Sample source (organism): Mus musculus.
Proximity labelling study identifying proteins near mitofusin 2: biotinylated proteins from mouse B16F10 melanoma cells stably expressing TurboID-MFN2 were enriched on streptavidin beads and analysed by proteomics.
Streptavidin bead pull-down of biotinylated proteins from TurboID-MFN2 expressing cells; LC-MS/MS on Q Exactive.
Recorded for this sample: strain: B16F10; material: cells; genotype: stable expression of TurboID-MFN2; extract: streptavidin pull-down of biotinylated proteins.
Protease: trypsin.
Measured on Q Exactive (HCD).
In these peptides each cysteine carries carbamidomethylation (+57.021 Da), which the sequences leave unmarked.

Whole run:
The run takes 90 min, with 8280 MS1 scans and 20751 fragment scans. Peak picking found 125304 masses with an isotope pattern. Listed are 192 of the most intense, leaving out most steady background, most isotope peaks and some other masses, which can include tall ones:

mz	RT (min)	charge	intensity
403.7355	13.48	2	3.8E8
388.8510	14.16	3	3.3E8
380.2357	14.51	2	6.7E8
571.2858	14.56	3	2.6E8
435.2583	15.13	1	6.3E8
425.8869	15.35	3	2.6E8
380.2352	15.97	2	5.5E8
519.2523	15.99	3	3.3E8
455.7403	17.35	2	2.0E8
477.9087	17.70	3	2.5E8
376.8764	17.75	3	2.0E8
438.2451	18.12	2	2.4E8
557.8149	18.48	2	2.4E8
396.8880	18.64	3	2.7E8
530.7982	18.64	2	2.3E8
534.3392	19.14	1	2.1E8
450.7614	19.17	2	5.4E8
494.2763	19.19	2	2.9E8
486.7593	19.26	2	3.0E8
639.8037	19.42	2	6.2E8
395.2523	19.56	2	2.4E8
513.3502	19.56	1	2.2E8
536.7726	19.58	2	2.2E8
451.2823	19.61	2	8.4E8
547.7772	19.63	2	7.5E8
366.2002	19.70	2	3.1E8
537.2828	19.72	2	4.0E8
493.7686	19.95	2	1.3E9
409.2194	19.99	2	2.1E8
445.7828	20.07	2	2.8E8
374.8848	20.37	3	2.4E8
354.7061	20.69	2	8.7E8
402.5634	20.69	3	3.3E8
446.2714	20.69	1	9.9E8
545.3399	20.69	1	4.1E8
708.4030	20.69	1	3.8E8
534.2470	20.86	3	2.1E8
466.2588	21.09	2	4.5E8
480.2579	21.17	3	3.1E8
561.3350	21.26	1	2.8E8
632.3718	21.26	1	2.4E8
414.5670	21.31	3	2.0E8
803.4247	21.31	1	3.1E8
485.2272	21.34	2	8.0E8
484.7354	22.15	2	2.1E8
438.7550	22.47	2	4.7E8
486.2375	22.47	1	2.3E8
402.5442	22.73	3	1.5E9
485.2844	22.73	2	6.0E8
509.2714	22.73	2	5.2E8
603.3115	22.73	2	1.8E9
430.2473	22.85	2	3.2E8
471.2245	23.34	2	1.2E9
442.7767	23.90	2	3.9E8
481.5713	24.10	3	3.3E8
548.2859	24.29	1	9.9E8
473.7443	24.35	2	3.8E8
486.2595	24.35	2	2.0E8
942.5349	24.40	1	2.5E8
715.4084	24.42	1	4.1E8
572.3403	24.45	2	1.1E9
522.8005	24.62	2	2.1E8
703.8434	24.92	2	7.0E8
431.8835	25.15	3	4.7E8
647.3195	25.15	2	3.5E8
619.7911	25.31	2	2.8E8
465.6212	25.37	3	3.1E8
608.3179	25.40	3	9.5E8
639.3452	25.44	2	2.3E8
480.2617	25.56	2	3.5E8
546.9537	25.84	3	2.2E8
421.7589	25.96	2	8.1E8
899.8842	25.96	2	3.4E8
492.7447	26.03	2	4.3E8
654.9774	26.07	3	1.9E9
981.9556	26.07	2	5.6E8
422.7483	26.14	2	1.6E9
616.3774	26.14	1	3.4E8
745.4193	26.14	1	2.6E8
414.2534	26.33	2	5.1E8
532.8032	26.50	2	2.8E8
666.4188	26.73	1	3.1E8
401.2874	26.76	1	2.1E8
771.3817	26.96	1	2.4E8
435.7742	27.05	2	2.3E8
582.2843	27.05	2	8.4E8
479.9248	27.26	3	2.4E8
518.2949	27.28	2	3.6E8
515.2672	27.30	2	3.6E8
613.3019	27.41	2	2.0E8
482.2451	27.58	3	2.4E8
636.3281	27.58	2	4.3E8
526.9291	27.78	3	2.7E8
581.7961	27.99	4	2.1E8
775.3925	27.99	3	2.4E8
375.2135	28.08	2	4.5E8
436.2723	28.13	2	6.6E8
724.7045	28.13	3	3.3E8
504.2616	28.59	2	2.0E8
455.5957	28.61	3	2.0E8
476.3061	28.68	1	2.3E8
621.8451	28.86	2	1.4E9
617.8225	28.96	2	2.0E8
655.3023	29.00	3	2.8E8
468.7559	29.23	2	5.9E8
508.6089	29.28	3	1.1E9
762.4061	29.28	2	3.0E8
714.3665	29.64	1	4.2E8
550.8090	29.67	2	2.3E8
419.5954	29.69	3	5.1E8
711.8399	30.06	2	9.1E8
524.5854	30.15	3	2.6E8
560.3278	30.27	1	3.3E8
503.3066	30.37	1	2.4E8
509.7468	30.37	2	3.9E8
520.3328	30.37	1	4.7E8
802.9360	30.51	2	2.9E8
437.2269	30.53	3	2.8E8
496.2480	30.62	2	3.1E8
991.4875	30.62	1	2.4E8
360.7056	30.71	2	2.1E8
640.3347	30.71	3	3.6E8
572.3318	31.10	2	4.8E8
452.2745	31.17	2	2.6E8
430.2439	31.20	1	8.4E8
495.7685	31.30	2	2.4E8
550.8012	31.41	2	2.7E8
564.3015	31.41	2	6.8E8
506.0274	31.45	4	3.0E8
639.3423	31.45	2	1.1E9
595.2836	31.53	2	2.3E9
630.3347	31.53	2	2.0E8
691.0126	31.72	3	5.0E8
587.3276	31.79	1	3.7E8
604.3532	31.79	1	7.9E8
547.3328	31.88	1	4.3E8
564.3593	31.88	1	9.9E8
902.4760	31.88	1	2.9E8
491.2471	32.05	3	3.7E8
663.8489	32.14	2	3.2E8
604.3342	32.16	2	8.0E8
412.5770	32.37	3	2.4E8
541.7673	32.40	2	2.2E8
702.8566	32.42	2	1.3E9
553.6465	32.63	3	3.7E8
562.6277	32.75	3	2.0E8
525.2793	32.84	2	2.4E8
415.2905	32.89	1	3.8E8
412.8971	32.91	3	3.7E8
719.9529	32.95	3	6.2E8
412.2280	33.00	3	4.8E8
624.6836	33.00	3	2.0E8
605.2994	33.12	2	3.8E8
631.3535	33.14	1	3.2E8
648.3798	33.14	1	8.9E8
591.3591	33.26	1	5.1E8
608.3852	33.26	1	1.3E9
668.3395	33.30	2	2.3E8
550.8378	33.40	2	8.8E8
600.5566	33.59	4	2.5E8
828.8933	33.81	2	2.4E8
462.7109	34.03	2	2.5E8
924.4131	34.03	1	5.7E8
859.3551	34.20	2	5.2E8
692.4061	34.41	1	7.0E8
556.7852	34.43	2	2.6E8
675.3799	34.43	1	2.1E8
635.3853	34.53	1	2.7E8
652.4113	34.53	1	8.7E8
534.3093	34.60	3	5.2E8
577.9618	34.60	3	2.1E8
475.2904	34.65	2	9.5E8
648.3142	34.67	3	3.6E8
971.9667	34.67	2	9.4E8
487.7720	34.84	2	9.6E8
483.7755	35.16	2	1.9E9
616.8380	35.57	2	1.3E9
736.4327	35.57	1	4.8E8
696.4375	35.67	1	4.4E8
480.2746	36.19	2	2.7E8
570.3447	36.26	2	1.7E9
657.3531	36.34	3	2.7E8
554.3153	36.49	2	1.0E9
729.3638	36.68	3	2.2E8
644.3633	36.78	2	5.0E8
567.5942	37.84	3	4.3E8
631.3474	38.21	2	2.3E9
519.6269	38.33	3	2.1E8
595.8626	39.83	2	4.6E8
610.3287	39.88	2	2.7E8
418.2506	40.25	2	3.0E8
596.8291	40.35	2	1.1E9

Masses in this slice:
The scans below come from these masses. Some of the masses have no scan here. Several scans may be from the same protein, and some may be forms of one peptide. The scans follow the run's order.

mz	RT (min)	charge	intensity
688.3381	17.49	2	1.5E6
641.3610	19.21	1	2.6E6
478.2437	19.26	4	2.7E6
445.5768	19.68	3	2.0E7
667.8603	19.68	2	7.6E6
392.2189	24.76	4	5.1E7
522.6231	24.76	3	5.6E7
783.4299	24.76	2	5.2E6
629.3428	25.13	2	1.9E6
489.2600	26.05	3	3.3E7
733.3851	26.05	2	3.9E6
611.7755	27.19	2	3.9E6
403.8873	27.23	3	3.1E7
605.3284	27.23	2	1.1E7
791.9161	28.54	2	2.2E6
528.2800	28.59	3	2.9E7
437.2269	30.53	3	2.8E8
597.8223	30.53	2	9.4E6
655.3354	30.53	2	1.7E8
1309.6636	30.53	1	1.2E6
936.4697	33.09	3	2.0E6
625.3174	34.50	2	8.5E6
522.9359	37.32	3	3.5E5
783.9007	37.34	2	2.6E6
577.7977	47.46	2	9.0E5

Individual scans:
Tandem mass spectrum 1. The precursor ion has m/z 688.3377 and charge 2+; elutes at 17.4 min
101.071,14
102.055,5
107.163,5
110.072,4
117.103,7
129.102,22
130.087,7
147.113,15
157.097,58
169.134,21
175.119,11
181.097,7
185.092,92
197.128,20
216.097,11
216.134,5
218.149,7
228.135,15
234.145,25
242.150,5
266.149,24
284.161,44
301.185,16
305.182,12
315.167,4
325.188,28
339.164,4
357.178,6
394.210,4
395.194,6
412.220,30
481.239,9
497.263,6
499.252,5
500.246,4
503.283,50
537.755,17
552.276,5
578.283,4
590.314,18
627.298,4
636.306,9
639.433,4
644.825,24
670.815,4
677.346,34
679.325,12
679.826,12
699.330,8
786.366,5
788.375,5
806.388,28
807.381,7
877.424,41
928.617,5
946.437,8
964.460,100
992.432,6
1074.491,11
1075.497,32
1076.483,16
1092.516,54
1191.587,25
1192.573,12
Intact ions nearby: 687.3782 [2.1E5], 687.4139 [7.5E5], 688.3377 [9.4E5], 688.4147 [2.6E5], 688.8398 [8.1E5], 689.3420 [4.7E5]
Ion assignments: 101.071: Imm-Q, 102.055: Imm-E, 129.102: y1-H2O, 130.087: y1-NH3, 147.113: y1, 157.097: a2, 169.134: int(PV-CO), 185.092: b2, 197.128: int(PV), 216.097: int(QS), 216.134: y2-H2O, 228.135: int(VQ), 234.145: y2, 266.149: b3-H2O, 284.161: b3, 305.182: y3, 315.167: int(VQS), 325.188: int(PVQ), 357.178: int(SPTA), 394.210: b4-H2O, 395.194: b4-NH3, 412.220: b4, 481.239: b5-H2O, 499.252: b5, 503.283: y5, 537.755: y11-H2O(2+), 552.276: b6-H2O, 590.314: y6, 636.306: y13-NH3(2+), 644.825: y13(2+), 677.346: y7, 679.826: p-NH3(2+), 699.330: b7, 786.366: b8, 788.375: y8-H2O, 806.388: y8, 877.424: y9, 964.460: y10, 1075.497: y11-NH3, 1092.516: y11, 1191.587: y12
Peptide matches:
1. SPVQSAESSPTASK - near certain
From: Testis-expressed protein 2 (Tex2, Q6ZPJ0)

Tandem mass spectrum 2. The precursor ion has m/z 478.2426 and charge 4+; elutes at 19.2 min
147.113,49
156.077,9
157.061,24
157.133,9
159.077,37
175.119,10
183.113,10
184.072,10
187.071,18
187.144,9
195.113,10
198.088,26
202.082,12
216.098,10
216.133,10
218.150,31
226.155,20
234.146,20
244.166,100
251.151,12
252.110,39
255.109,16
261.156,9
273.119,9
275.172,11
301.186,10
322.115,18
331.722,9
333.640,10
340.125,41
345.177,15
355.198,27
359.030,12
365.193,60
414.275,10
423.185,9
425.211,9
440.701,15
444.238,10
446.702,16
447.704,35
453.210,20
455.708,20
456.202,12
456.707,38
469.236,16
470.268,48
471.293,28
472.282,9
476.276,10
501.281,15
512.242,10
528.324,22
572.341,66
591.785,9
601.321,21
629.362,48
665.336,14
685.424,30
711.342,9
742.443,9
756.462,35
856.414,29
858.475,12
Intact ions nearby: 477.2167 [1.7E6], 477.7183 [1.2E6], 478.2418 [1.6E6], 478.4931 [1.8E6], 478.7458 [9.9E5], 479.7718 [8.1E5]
Ion assignments: 147.113: y1, 226.155: y2-H2O, 244.166: y2, 322.115: b3-H2O, 340.125: b3, 345.177: int(SKE), 355.198: y3-H2O, 425.211: a4, 453.210: b4, 472.282: y4, 512.242: b9(2+), 601.321: y5, 665.336: y12(2+)
Peptide matches:
1. SDHLKPTEDASKEVEPK - near certain
From: Testis-expressed protein 2 (Tex2, Q6ZPJ0)

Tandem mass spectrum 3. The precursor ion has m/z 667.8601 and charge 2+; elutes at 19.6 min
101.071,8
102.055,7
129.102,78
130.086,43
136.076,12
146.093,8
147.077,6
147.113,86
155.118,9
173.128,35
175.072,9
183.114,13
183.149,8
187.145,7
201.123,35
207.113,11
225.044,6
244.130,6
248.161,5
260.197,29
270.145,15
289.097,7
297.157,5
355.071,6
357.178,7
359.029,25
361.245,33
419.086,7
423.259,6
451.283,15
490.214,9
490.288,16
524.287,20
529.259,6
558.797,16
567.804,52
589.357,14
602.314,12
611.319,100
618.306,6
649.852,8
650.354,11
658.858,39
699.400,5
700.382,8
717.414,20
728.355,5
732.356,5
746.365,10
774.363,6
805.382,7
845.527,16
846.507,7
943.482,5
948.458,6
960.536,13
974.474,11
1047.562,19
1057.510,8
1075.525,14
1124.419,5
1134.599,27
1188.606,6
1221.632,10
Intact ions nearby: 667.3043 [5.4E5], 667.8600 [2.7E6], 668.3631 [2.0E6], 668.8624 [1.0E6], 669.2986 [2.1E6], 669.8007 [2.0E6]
Ion assignments: 101.071: Imm-Q, 102.055: Imm-E, 129.102: y1-H2O, 130.086: y1-NH3, 147.077: int(SS-CO), 147.113: y1, 173.128: a2, 175.072: int(SS), 183.114: b2-H2O, 201.123: b2, 244.130: int(DK), 260.197: y2, 270.145: b3-H2O, 357.178: b4-H2O, 361.245: y3, 423.259: y7(2+), 490.214: b5, 490.288: y4, 524.287: y9(2+), 529.259: b10-H2O(2+), 558.797: y10-H2O(2+), 567.804: y10(2+), 589.357: y5, 602.314: y11-H2O(2+), 611.319: y11(2+), 618.306: b6, 658.858: p-H2O(2+), 699.400: y6-H2O, 700.382: y6-NH3, 717.414: y6, 728.355: b7-H2O, 746.365: b7, 960.536: y8, 974.474: b9, 1047.562: y9, 1057.510: b10-H2O, 1075.525: b10, 1134.599: y10, 1188.606: b11, 1221.632: y11
Peptide matches:
1. LSSSDKQVETLK - near certain
From: A-kinase anchor protein 1, mitochondrial (Akap1, O08715)

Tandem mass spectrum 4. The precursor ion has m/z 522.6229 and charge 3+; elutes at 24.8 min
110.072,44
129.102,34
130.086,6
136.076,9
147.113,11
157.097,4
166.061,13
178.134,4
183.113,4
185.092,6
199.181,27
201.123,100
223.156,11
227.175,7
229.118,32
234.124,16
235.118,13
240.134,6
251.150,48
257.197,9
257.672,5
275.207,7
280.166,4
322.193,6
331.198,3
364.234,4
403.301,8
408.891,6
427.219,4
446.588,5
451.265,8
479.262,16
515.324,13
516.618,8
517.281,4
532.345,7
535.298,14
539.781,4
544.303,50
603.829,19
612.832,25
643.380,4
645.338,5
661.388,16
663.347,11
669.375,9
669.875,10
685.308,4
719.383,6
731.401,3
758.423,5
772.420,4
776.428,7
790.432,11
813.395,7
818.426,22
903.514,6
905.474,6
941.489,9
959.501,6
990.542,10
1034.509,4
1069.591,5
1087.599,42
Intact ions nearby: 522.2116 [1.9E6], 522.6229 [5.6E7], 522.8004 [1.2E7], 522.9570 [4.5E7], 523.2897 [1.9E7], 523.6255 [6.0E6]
Ion assignments: 110.072: Imm-H, 129.102: y1-H2O, 130.086: y1-NH3, 147.113: y1, 157.097: int(PS-CO), 185.092: int(PS), 199.181: int(LL-CO), 201.123: a2, 223.156: int(LH-CO), 227.175: int(LL), 229.118: b2, 235.118: int(HP), 240.134: b4(2+), 251.150: int(LH), 257.197: y2-H2O, 257.672: y4-H2O(2+), 275.207: y2, 322.193: y5-H2O(2+), 331.198: y5(2+), 364.234: int(LLH), 403.301: y3, 408.891: y10(3+), 427.219: int(PSLE), 446.588: y11(3+), 451.265: a4, 479.262: b4, 515.324: y4-NH3, 516.618: p-H2O(3+), 532.345: y4, 535.298: y9-H2O(2+), 544.303: y9(2+), 603.829: y10-H2O(2+), 612.832: y10(2+), 643.380: y5-H2O, 645.338: b6-H2O, 661.388: y5, 663.347: b6, 669.375: y11(2+), 669.875: y11(2+) 13C, 685.308: int(PSLEEE), 758.423: b7-H2O, 772.420: y6-H2O, 776.428: b7, 790.432: y6, 903.514: y7, 905.474: b8, 990.542: y8, 1034.509: b9, 1069.591: y9-H2O, 1087.599: y9
Peptide matches:
1. DLLHPSLEEEKKK - near certain
From: Small ribosomal subunit protein eS27-like (Rps27l, Q6ZWY3)

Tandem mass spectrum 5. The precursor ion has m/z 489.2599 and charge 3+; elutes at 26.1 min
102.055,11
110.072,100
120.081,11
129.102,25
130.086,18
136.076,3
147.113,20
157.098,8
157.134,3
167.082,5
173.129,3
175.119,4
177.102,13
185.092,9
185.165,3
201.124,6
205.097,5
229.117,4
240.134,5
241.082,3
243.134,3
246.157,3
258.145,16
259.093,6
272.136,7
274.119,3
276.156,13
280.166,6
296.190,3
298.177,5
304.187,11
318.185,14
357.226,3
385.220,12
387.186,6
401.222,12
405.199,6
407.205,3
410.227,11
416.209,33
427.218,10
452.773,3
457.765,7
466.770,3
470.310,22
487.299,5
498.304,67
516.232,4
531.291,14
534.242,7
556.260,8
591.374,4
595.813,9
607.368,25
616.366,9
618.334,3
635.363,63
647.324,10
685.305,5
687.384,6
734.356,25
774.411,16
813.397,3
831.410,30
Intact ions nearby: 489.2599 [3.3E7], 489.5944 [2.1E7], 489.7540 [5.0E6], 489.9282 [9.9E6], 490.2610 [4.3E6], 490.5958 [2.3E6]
Ion assignments: 102.055: Imm-E, 110.072: Imm-H, 129.102: y1-H2O, 130.086: y1-NH3, 147.113: y1, 157.098: int(PS-CO), 167.082: int(PS-H2O), 173.129: int(SL-CO), 185.092: int(PS), 201.124: int(SL), 229.117: int(DL), 241.082: int(EE-H2O), 243.134: int(LE), 258.145: y2-H2O, 259.093: int(EE), 272.136: b2, 276.156: y2, 280.166: int(PSL-H2O), 298.177: int(PSL), 318.185: b5(2+), 357.226: a3, 385.220: b3, 387.186: y3-H2O, 401.222: b7-H2O(2+), 405.199: y3, 407.205: y7-H2O(2+), 410.227: b7(2+), 416.209: y7(2+), 427.218: int(PSLE), 457.765: b8-H2O(2+), 466.770: b8(2+), 470.310: a4, 498.304: b4, 516.232: y4-H2O, 531.291: b9(2+), 534.242: y4, 556.260: int(PSLEE), 595.813: b10(2+), 607.368: a5, 618.334: b5-NH3, 635.363: b5, 647.324: y5, 685.305: int(PSLEEE), 734.356: y6, 813.397: y7-H2O, 831.410: y7
Peptide matches:
1. RDLLHPSLEEEK - near certain
From: Small ribosomal subunit protein eS27-like (Rps27l, Q6ZWY3)

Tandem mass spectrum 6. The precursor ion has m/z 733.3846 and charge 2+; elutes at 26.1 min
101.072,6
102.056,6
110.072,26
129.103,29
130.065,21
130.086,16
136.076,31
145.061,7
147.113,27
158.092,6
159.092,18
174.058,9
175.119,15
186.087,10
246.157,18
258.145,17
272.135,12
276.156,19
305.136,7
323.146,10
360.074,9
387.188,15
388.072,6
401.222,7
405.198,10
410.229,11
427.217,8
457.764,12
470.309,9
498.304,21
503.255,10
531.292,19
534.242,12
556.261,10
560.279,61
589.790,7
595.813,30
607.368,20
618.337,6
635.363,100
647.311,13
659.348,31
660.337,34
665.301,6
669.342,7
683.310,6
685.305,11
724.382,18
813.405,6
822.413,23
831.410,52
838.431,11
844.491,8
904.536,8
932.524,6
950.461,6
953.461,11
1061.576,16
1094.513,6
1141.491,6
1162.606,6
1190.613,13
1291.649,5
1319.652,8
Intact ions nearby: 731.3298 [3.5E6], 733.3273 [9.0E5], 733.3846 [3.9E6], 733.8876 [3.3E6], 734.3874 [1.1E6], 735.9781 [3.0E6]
Same neutral mass as scan 5, in a different charge state and at about the same time. Recurring here: that scan's b7(2+), b9(2+), b10(2+), y1, y2, y3, y4 and y7.
Ion assignments: 102.056: Imm-E, 110.072: Imm-H, 129.103: y1-H2O, 130.086: y1-NH3, 147.113: y1, 258.145: y2-H2O, 272.135: b2, 276.156: y2, 387.188: y3-H2O, 401.222: b7-H2O(2+), 405.198: y3, 410.229: b7(2+), 427.217: int(PSLE), 457.764: b8-H2O(2+), 470.309: a4, 498.304: b4, 531.292: b9(2+), 534.242: y4, 556.261: int(PSLEE), 595.813: b10(2+), 607.368: a5, 618.337: b5-NH3, 635.363: b5, 660.337: b11(2+), 685.305: int(PSLEEE), 724.382: p-H2O(2+), 813.405: y7-H2O, 831.410: y7, 904.536: a8, 932.524: b8, 950.461: y8-H2O, 1061.576: b9, 1190.613: b10, 1291.649: y11-H2O, 1319.652: b11
Peptide matches:
1. RDLLHPSLEEEK - near certain
From: Small ribosomal subunit protein eS27-like (Rps27l, Q6ZWY3)

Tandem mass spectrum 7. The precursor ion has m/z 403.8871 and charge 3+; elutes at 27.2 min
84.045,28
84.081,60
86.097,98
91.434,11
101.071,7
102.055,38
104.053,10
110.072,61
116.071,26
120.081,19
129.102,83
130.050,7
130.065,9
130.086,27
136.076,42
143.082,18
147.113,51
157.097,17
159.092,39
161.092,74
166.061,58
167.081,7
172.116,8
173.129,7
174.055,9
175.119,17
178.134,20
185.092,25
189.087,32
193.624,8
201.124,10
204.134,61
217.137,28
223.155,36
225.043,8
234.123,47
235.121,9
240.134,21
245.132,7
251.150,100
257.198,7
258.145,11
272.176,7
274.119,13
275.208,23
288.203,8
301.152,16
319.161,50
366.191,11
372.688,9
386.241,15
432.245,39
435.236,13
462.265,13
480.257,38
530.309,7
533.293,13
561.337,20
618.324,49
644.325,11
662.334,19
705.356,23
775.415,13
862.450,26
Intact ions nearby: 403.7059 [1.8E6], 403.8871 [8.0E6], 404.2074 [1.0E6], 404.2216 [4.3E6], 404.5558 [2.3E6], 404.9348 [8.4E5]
Ion assignments: 84.045: Imm-E-H2O, 84.081: Imm-K-NH3, 86.097: Imm-L/I, 102.055: Imm-E, 110.072: Imm-H, 129.102: y1-H2O, 130.086: y1-NH3, 147.113: y1, 193.624: y3-H2O(2+), 223.155: a2, 251.150: b2, 257.198: y2-H2O, 258.145: y4-H2O(2+), 275.208: y2, 366.191: y9(3+), 386.241: y3-H2O, 435.236: b4, 480.257: y8(2+), 530.309: b5-H2O, 533.293: y4, 644.325: y5-H2O, 662.334: y5, 775.415: y6, 862.450: y7
Peptide matches:
1. LHPSLEEEKK - near certain
From: Small ribosomal subunit protein eS27-like (Rps27l, Q6ZWY3)

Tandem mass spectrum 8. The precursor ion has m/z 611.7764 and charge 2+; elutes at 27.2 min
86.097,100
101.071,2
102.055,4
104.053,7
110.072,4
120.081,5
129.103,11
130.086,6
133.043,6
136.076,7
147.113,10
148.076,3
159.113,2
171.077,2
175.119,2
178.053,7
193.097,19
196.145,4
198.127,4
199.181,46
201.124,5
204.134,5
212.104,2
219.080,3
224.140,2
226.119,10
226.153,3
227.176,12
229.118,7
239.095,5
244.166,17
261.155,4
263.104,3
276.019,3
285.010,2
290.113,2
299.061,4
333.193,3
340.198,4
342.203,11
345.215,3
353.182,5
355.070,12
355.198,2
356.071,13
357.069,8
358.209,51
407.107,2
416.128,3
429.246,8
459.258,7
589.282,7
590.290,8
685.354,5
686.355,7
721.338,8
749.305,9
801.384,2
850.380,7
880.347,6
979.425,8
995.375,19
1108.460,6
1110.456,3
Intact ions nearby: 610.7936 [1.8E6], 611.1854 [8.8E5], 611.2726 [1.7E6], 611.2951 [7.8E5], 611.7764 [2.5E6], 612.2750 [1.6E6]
Ion assignments: 101.071: Imm-Q, 102.055: Imm-E, 104.053: Imm-M, 129.103: y1-H2O, 130.086: y1-NH3, 147.113: y1, 226.119: b3-H2O, 226.153: y2-H2O, 244.166: y2, 355.198: y3-NH3, 459.258: y4, 721.338: y6, 850.380: y7, 979.425: y8
Peptide matches:
1. GSVEEMMSQPK - near certain
From: Testis-expressed protein 2 (Tex2, Q6ZPJ0)
Probable second peptide in the scan: ILDMCCAPGGK, 2+, precursor 611.27. Ions: 204.134: y2, 227.176: b2, 261.155: y3, 342.203: b3, 358.209: y4, 429.246: y5, 749.305: y7, 880.347: y8, 995.375: y9, 1108.460: y10

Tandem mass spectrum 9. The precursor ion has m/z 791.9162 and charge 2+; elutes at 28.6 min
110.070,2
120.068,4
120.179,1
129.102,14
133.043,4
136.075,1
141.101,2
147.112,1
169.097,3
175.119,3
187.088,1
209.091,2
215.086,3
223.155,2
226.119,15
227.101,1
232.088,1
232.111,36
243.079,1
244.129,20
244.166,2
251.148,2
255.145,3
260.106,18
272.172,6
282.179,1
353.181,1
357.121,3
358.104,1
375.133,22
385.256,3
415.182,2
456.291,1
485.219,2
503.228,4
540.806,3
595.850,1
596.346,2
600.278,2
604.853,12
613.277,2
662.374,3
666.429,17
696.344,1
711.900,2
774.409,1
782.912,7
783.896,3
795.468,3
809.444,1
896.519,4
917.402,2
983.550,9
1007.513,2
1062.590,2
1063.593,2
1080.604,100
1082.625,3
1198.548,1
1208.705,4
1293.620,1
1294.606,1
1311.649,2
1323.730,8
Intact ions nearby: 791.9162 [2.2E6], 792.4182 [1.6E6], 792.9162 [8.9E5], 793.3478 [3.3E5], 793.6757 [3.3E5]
Ion assignments: 133.043: a1, 175.119: y1, 209.091: int(EP-H2O), 227.101: int(EP), 232.111: a2, 244.129: int(DK), 255.145: y2-NH3, 260.106: b2, 272.172: y2, 282.179: int(PLA), 357.121: b3-H2O, 375.133: b3, 385.256: y3, 415.182: int(PSTE), 456.291: y4, 485.219: b4-H2O, 503.228: b4, 540.806: y10(2+), 595.850: y11-H2O(2+), 596.346: y11-NH3(2+), 600.278: b5, 604.853: y11(2+), 666.429: y6, 696.344: b13-NH3(2+), 711.900: y13(2+), 782.912: p-H2O(2+), 795.468: y7, 896.519: y8, 917.402: b8, 983.550: y9, 1062.590: y10-H2O, 1063.593: y10-H2O 13C, 1080.604: y10, 1208.705: y11, 1311.649: b12, 1323.730: y12
Peptide matches:
1. CVDKPSTEPLALPR - near certain
From: A-kinase anchor protein 1, mitochondrial (Akap1, O08715)

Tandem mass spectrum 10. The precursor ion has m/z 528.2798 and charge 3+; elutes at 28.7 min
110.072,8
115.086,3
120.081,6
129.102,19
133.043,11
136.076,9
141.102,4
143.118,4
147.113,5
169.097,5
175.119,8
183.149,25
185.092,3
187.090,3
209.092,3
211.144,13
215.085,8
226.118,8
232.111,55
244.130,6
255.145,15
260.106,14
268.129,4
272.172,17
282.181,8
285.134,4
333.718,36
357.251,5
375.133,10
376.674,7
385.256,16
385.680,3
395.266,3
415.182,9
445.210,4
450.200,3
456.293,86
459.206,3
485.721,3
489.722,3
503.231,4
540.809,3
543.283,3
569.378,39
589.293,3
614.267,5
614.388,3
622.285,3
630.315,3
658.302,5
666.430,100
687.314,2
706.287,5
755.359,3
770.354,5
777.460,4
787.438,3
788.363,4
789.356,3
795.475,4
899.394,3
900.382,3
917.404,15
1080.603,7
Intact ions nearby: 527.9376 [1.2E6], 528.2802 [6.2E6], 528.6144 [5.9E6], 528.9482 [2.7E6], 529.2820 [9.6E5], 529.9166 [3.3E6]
Same neutral mass as scan 9, in a different charge state and at about the same time. The peaks in common include that scan's y1, y2, y3, y4, y6, y7, y10 and y10(2+).
Ion assignments: 133.043: a1, 175.119: y1, 183.149: int(PL-CO), 185.092: int(PS), 211.144: int(PL), 232.111: a2, 244.130: int(DK), 255.145: y2-NH3, 260.106: b2, 272.172: y2, 282.181: int(PLA), 333.718: y6(2+), 375.133: b3, 385.256: y3, 385.680: b7-H2O(2+), 395.266: int(PLAL), 415.182: int(PSTE), 450.200: b8-H2O(2+), 456.293: y4, 459.206: b8(2+), 503.231: b4, 540.809: y10(2+), 569.378: y5, 666.430: y6, 687.314: b6, 770.354: b7-H2O, 777.460: y7-H2O, 788.363: b7, 795.475: y7, 899.394: b8-H2O, 900.382: b8-NH3, 917.404: b8, 1080.603: y10
Peptide matches:
1. CVDKPSTEPLALPR - near certain
From: A-kinase anchor protein 1, mitochondrial (Akap1, O08715)

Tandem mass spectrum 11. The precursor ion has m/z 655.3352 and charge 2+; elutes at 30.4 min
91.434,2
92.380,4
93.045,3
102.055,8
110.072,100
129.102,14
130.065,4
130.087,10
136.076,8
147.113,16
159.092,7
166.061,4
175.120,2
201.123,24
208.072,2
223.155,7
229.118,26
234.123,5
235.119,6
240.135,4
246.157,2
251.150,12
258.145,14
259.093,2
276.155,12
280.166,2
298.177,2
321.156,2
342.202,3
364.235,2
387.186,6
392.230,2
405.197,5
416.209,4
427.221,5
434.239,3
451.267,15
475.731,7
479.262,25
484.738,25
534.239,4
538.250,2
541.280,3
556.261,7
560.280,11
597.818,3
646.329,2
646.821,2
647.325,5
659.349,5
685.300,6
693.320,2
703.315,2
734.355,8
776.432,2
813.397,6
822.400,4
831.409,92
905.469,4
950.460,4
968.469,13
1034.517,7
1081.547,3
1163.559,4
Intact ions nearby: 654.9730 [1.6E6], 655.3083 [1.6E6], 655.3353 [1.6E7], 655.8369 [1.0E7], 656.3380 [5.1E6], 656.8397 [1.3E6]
Relative to scan 6, this peptide measures about 156.10 Da lighter. The peaks in common include scan 6's y1, y2, y3, y4 and y7. Moved by the same mass: scan 6's b4 to 342.202 (b3 here), b5 to 479.262 (b4 here), b8 to 776.432 (b7 here), b9 to 905.469 (b8 here), b10 to 1034.517 (b9 here).
Ion assignments: 102.055: Imm-E, 110.072: Imm-H, 129.102: y1-H2O, 130.087: y1-NH3, 147.113: y1, 201.123: a2, 223.155: int(LH-CO), 229.118: b2, 235.119: int(HP), 251.150: int(LH), 258.145: y2-H2O, 259.093: int(EE), 276.155: y2, 280.166: int(PSL-H2O), 298.177: int(PSL), 342.202: b3, 364.235: int(LLH), 387.186: y3-H2O, 405.197: y3, 416.209: y7(2+), 427.221: int(PSLE), 451.267: a4, 475.731: y8-H2O(2+), 479.262: b4, 484.738: y8(2+), 534.239: y4, 541.280: y9(2+), 556.261: int(PSLEE), 597.818: y10(2+), 646.329: p-H2O(2+), 646.821: p-NH3(2+), 647.325: y5, 685.300: int(PSLEEE), 734.355: y6, 776.432: b7, 813.397: y7-H2O, 831.409: y7, 905.469: b8, 950.460: y8-H2O, 968.469: y8, 1034.517: b9, 1081.547: y9, 1163.559: b10
Peptide matches:
1. DLLHPSLEEEK - near certain
From: Small ribosomal subunit protein eS27-like (Rps27l, Q6ZWY3)

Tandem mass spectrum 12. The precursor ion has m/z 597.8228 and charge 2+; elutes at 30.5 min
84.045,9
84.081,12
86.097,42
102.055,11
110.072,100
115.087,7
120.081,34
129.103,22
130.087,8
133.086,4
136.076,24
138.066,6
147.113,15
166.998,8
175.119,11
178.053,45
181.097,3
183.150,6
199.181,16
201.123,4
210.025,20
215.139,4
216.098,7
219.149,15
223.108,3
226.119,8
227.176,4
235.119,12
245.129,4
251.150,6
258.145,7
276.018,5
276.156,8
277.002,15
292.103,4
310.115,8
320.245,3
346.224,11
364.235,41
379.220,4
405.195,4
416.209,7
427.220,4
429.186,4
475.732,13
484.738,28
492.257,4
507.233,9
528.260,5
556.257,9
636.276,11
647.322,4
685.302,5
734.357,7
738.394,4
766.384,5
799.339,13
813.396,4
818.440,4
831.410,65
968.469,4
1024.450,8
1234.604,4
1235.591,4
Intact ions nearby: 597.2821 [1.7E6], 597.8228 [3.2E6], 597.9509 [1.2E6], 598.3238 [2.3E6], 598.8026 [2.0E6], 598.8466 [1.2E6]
Relative to scan 11, this peptide measures about 115.02 Da lighter. The two peak together, so the shorter may have broken off the longer in the ion source. Shared peaks include scan 11's y2, y3, y5, y6, y7, y7(2+), y8 and y8(2+). Moved by the same mass: that scan's b3 to 227.176 (b2 here), b4 to 364.235 (b3 here).
Ion assignments: 84.045: Imm-E-H2O, 84.081: Imm-K-NH3, 86.097: Imm-L/I, 102.055: Imm-E, 110.072: Imm-H, 129.103: y1-H2O, 130.087: y1-NH3, 147.113: y1, 199.181: a2, 201.123: int(SL), 227.176: b2, 235.119: int(HP), 251.150: int(LH), 258.145: y2-H2O, 276.156: y2, 346.224: b3-H2O, 364.235: b3, 405.195: y3, 416.209: y7(2+), 427.220: int(PSLE), 475.732: y8-H2O(2+), 484.738: y8(2+), 556.257: int(PSLEE), 647.322: y5, 685.302: int(PSLEEE), 734.357: y6, 813.396: y7-H2O, 831.410: y7, 968.469: y8
Peptide matches:
1. LLHPSLEEEK - near certain
From: Small ribosomal subunit protein eS27-like (Rps27l, Q6ZWY3)

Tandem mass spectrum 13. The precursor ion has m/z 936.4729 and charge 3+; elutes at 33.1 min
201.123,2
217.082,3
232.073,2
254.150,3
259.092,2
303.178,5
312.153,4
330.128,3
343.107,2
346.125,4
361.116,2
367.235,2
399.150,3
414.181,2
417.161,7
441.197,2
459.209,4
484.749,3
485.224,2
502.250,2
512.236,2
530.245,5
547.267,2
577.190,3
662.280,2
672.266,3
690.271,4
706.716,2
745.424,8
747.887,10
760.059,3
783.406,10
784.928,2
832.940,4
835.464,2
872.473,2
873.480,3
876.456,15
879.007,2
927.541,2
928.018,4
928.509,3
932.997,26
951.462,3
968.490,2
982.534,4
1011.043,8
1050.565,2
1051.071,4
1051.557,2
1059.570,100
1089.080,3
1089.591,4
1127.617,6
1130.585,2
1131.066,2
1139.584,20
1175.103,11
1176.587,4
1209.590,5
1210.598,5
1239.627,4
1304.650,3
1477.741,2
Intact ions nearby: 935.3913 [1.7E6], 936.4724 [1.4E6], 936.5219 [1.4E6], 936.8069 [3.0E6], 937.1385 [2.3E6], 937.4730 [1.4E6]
Ion assignments: 201.123: b2, 217.082: int(SE), 232.073: int(AC), 254.150: int(PGV), 259.092: int(EE), 303.178: y2, 312.153: b3-H2O, 330.128: int(EEA), 343.107: int(EAC-H2O), 346.125: int(SEE), 361.116: int(EAC), 367.235: int(PGVL), 414.181: int(CPGV), 417.161: int(SEEA), 441.197: b4-H2O, 459.209: b4, 484.749: y8(2+), 502.250: a5, 512.236: b5-H2O, 530.245: b5, 662.280: a6, 672.266: b6-H2O, 690.271: b6, 747.887: y13(2+), 783.406: y14(2+), 832.940: y15(2+), 876.456: y16(2+), 932.997: y17(2+), 951.462: y8-NH3, 968.490: y8, 982.534: y18(2+), 1011.043: y19(2+), 1050.565: y20-H2O(2+), 1051.071: y20-H2O(2+) 13C, 1059.570: y20(2+), 1130.585: y21-H2O(2+), 1131.066: y21-NH3(2+), 1139.584: y21(2+), 1175.103: y22(2+), 1239.627: y23(2+), 1477.741: y13-NH3
Peptide matches:
1. LSEEACPGVLSVAPTVTQPPGREEQR - near certain
From: A-kinase anchor protein 1, mitochondrial (Akap1, O08715)

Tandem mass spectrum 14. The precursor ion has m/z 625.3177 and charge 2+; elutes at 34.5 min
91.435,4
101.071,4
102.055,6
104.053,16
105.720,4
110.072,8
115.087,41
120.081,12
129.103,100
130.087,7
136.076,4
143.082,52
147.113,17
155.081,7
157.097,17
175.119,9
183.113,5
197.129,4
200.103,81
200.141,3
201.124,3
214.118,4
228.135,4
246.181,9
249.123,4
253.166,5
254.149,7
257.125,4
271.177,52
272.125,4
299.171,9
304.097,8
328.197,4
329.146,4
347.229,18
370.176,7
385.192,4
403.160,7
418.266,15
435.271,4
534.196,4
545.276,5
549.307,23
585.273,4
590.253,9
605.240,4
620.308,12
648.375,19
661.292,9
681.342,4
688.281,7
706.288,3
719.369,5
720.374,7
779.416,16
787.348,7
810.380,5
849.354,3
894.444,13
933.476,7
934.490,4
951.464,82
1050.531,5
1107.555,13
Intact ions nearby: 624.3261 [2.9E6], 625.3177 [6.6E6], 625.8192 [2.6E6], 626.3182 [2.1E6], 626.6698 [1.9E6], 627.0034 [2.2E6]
Ion assignments: none made
Peptide matches: no reliable match

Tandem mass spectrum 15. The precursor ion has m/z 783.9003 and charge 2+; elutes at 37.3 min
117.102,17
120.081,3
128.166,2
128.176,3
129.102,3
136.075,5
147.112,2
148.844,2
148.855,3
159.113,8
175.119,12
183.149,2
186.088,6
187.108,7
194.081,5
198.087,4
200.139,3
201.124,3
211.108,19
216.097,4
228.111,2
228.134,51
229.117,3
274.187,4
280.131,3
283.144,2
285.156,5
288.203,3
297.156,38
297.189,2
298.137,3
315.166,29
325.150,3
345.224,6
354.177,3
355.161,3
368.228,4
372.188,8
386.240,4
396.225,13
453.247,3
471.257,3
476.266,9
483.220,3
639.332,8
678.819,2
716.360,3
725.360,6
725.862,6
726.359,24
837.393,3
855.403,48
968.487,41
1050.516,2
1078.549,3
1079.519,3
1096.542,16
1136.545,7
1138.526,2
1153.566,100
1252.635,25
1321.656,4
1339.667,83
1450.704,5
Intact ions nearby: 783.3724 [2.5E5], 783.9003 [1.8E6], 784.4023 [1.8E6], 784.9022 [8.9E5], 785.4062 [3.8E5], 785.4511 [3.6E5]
Ion assignments: 136.075: Imm-Y, 159.113: int(SV-CO), 175.119: y1, 186.088: int(GQ), 187.108: int(SV), 198.087: int(QS-H2O), 200.139: a2, 211.108: b2-NH3, 216.097: int(QS), 228.134: b2, 274.187: y2, 285.156: int(VGQ), 297.156: b3-H2O, 298.137: b3-NH3, 315.166: b3, 345.224: y3, 372.188: int(QSVG), 396.225: b4-H2O, 453.247: b5-H2O, 471.257: b5, 476.266: y4, 639.332: y5, 725.360: y13-H2O(2+), 725.862: y13-H2O(2+) 13C, 726.359: y6, 837.393: y7-H2O, 855.403: y7, 968.487: y8, 1079.519: y9-NH3, 1096.542: y9, 1136.545: y10-NH3, 1153.566: y10, 1252.635: y11, 1321.656: y12-H2O, 1339.667: y12, 1450.704: y13-NH3
Peptide matches:
1. VQSVGQIESYMAVR - near certain
From: U3 small nucleolar RNA-associated protein NOL7 (Nol7, Q9D7Z3)

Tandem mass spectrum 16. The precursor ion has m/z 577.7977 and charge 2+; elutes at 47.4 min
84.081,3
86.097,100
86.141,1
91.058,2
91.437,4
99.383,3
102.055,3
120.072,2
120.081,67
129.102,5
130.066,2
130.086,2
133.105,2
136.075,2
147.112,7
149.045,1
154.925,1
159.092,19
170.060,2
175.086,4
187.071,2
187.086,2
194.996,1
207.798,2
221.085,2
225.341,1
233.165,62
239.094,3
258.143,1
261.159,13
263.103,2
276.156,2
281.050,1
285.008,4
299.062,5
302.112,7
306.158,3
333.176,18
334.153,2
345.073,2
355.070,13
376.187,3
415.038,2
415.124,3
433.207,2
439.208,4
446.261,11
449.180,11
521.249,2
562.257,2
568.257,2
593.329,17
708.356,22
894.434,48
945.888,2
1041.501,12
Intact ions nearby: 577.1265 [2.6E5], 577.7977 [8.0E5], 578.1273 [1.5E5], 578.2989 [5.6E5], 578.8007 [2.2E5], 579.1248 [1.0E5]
Ion assignments: 84.081: Imm-K-NH3, 86.097: Imm-L/I, 102.055: Imm-E, 120.081: Imm-F, 129.102: y1-H2O, 130.086: y1-NH3, 147.112: y1, 159.092: Imm-W, 187.071: int(GE), 233.165: a2, 258.143: y2-H2O, 261.159: b2, 263.103: int(DF), 276.156: y2, 302.112: int(WD), 306.158: int(FW-CO), 333.176: y3, 334.153: int(FW), 376.187: int(DFL), 433.207: int(DFLG), 439.208: y7-NH3(2+), 446.261: y4, 449.180: int(FWD), 521.249: y8(2+), 593.329: y5, 708.356: y6, 894.434: y7, 1041.501: y8
Peptide matches:
1. IFWDFLGEK - near certain
From: Testis-expressed protein 2 (Tex2, Q6ZPJ0)

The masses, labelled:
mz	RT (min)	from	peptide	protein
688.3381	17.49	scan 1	SPVQSAESSPTASK	Tex2
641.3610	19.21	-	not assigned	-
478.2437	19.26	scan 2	SDHLKPTEDASKEVEPK	Tex2
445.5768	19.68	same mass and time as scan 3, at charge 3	LSSSDKQVETLK	Akap1
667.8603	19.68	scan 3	LSSSDKQVETLK	Akap1
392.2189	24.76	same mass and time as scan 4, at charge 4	DLLHPSLEEEKKK	Rps27l
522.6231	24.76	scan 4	DLLHPSLEEEKKK	Rps27l
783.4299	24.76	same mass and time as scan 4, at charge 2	DLLHPSLEEEKKK	Rps27l
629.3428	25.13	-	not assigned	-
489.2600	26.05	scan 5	RDLLHPSLEEEK	Rps27l
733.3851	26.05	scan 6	RDLLHPSLEEEK	Rps27l
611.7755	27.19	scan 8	GSVEEMMSQPK	Tex2
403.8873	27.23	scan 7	LHPSLEEEKK	Rps27l
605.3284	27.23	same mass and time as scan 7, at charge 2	LHPSLEEEKK	Rps27l
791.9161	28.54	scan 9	CVDKPSTEPLALPR	Akap1
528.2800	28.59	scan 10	CVDKPSTEPLALPR	Akap1
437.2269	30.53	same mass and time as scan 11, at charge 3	DLLHPSLEEEK	Rps27l
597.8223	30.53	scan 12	LLHPSLEEEK	Rps27l
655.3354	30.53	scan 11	DLLHPSLEEEK	Rps27l
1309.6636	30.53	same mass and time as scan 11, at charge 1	DLLHPSLEEEK	Rps27l
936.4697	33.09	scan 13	LSEEACPGVLSVAPTVTQPPGREEQR	Akap1
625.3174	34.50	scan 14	not assigned	-
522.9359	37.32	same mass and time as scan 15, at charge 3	VQSVGQIESYMAVR	Nol7
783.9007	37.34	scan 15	VQSVGQIESYMAVR	Nol7
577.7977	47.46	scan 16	IFWDFLGEK	Tex2

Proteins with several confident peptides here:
- Scans 1, 2, 8 and 16: 4 peptides of Testis-expressed protein 2 (Tex2, Q6ZPJ0). These scans cover residues 365-381, 751-761, 795-808 and 832-840 of its 1128 residues.
- Scans 3, 9, 10 and 13: 3 peptides of A-kinase anchor protein 1, mitochondrial (Akap1, O08715). These scans cover residues 33-44 and 54-93 of its 857 residues.
- Scans 4, 5, 6, 7, 11 and 12: 5 peptides of Small ribosomal subunit protein eS27-like (Rps27l, Q6ZWY3). These scans cover residues 5-18 of its 84 residues.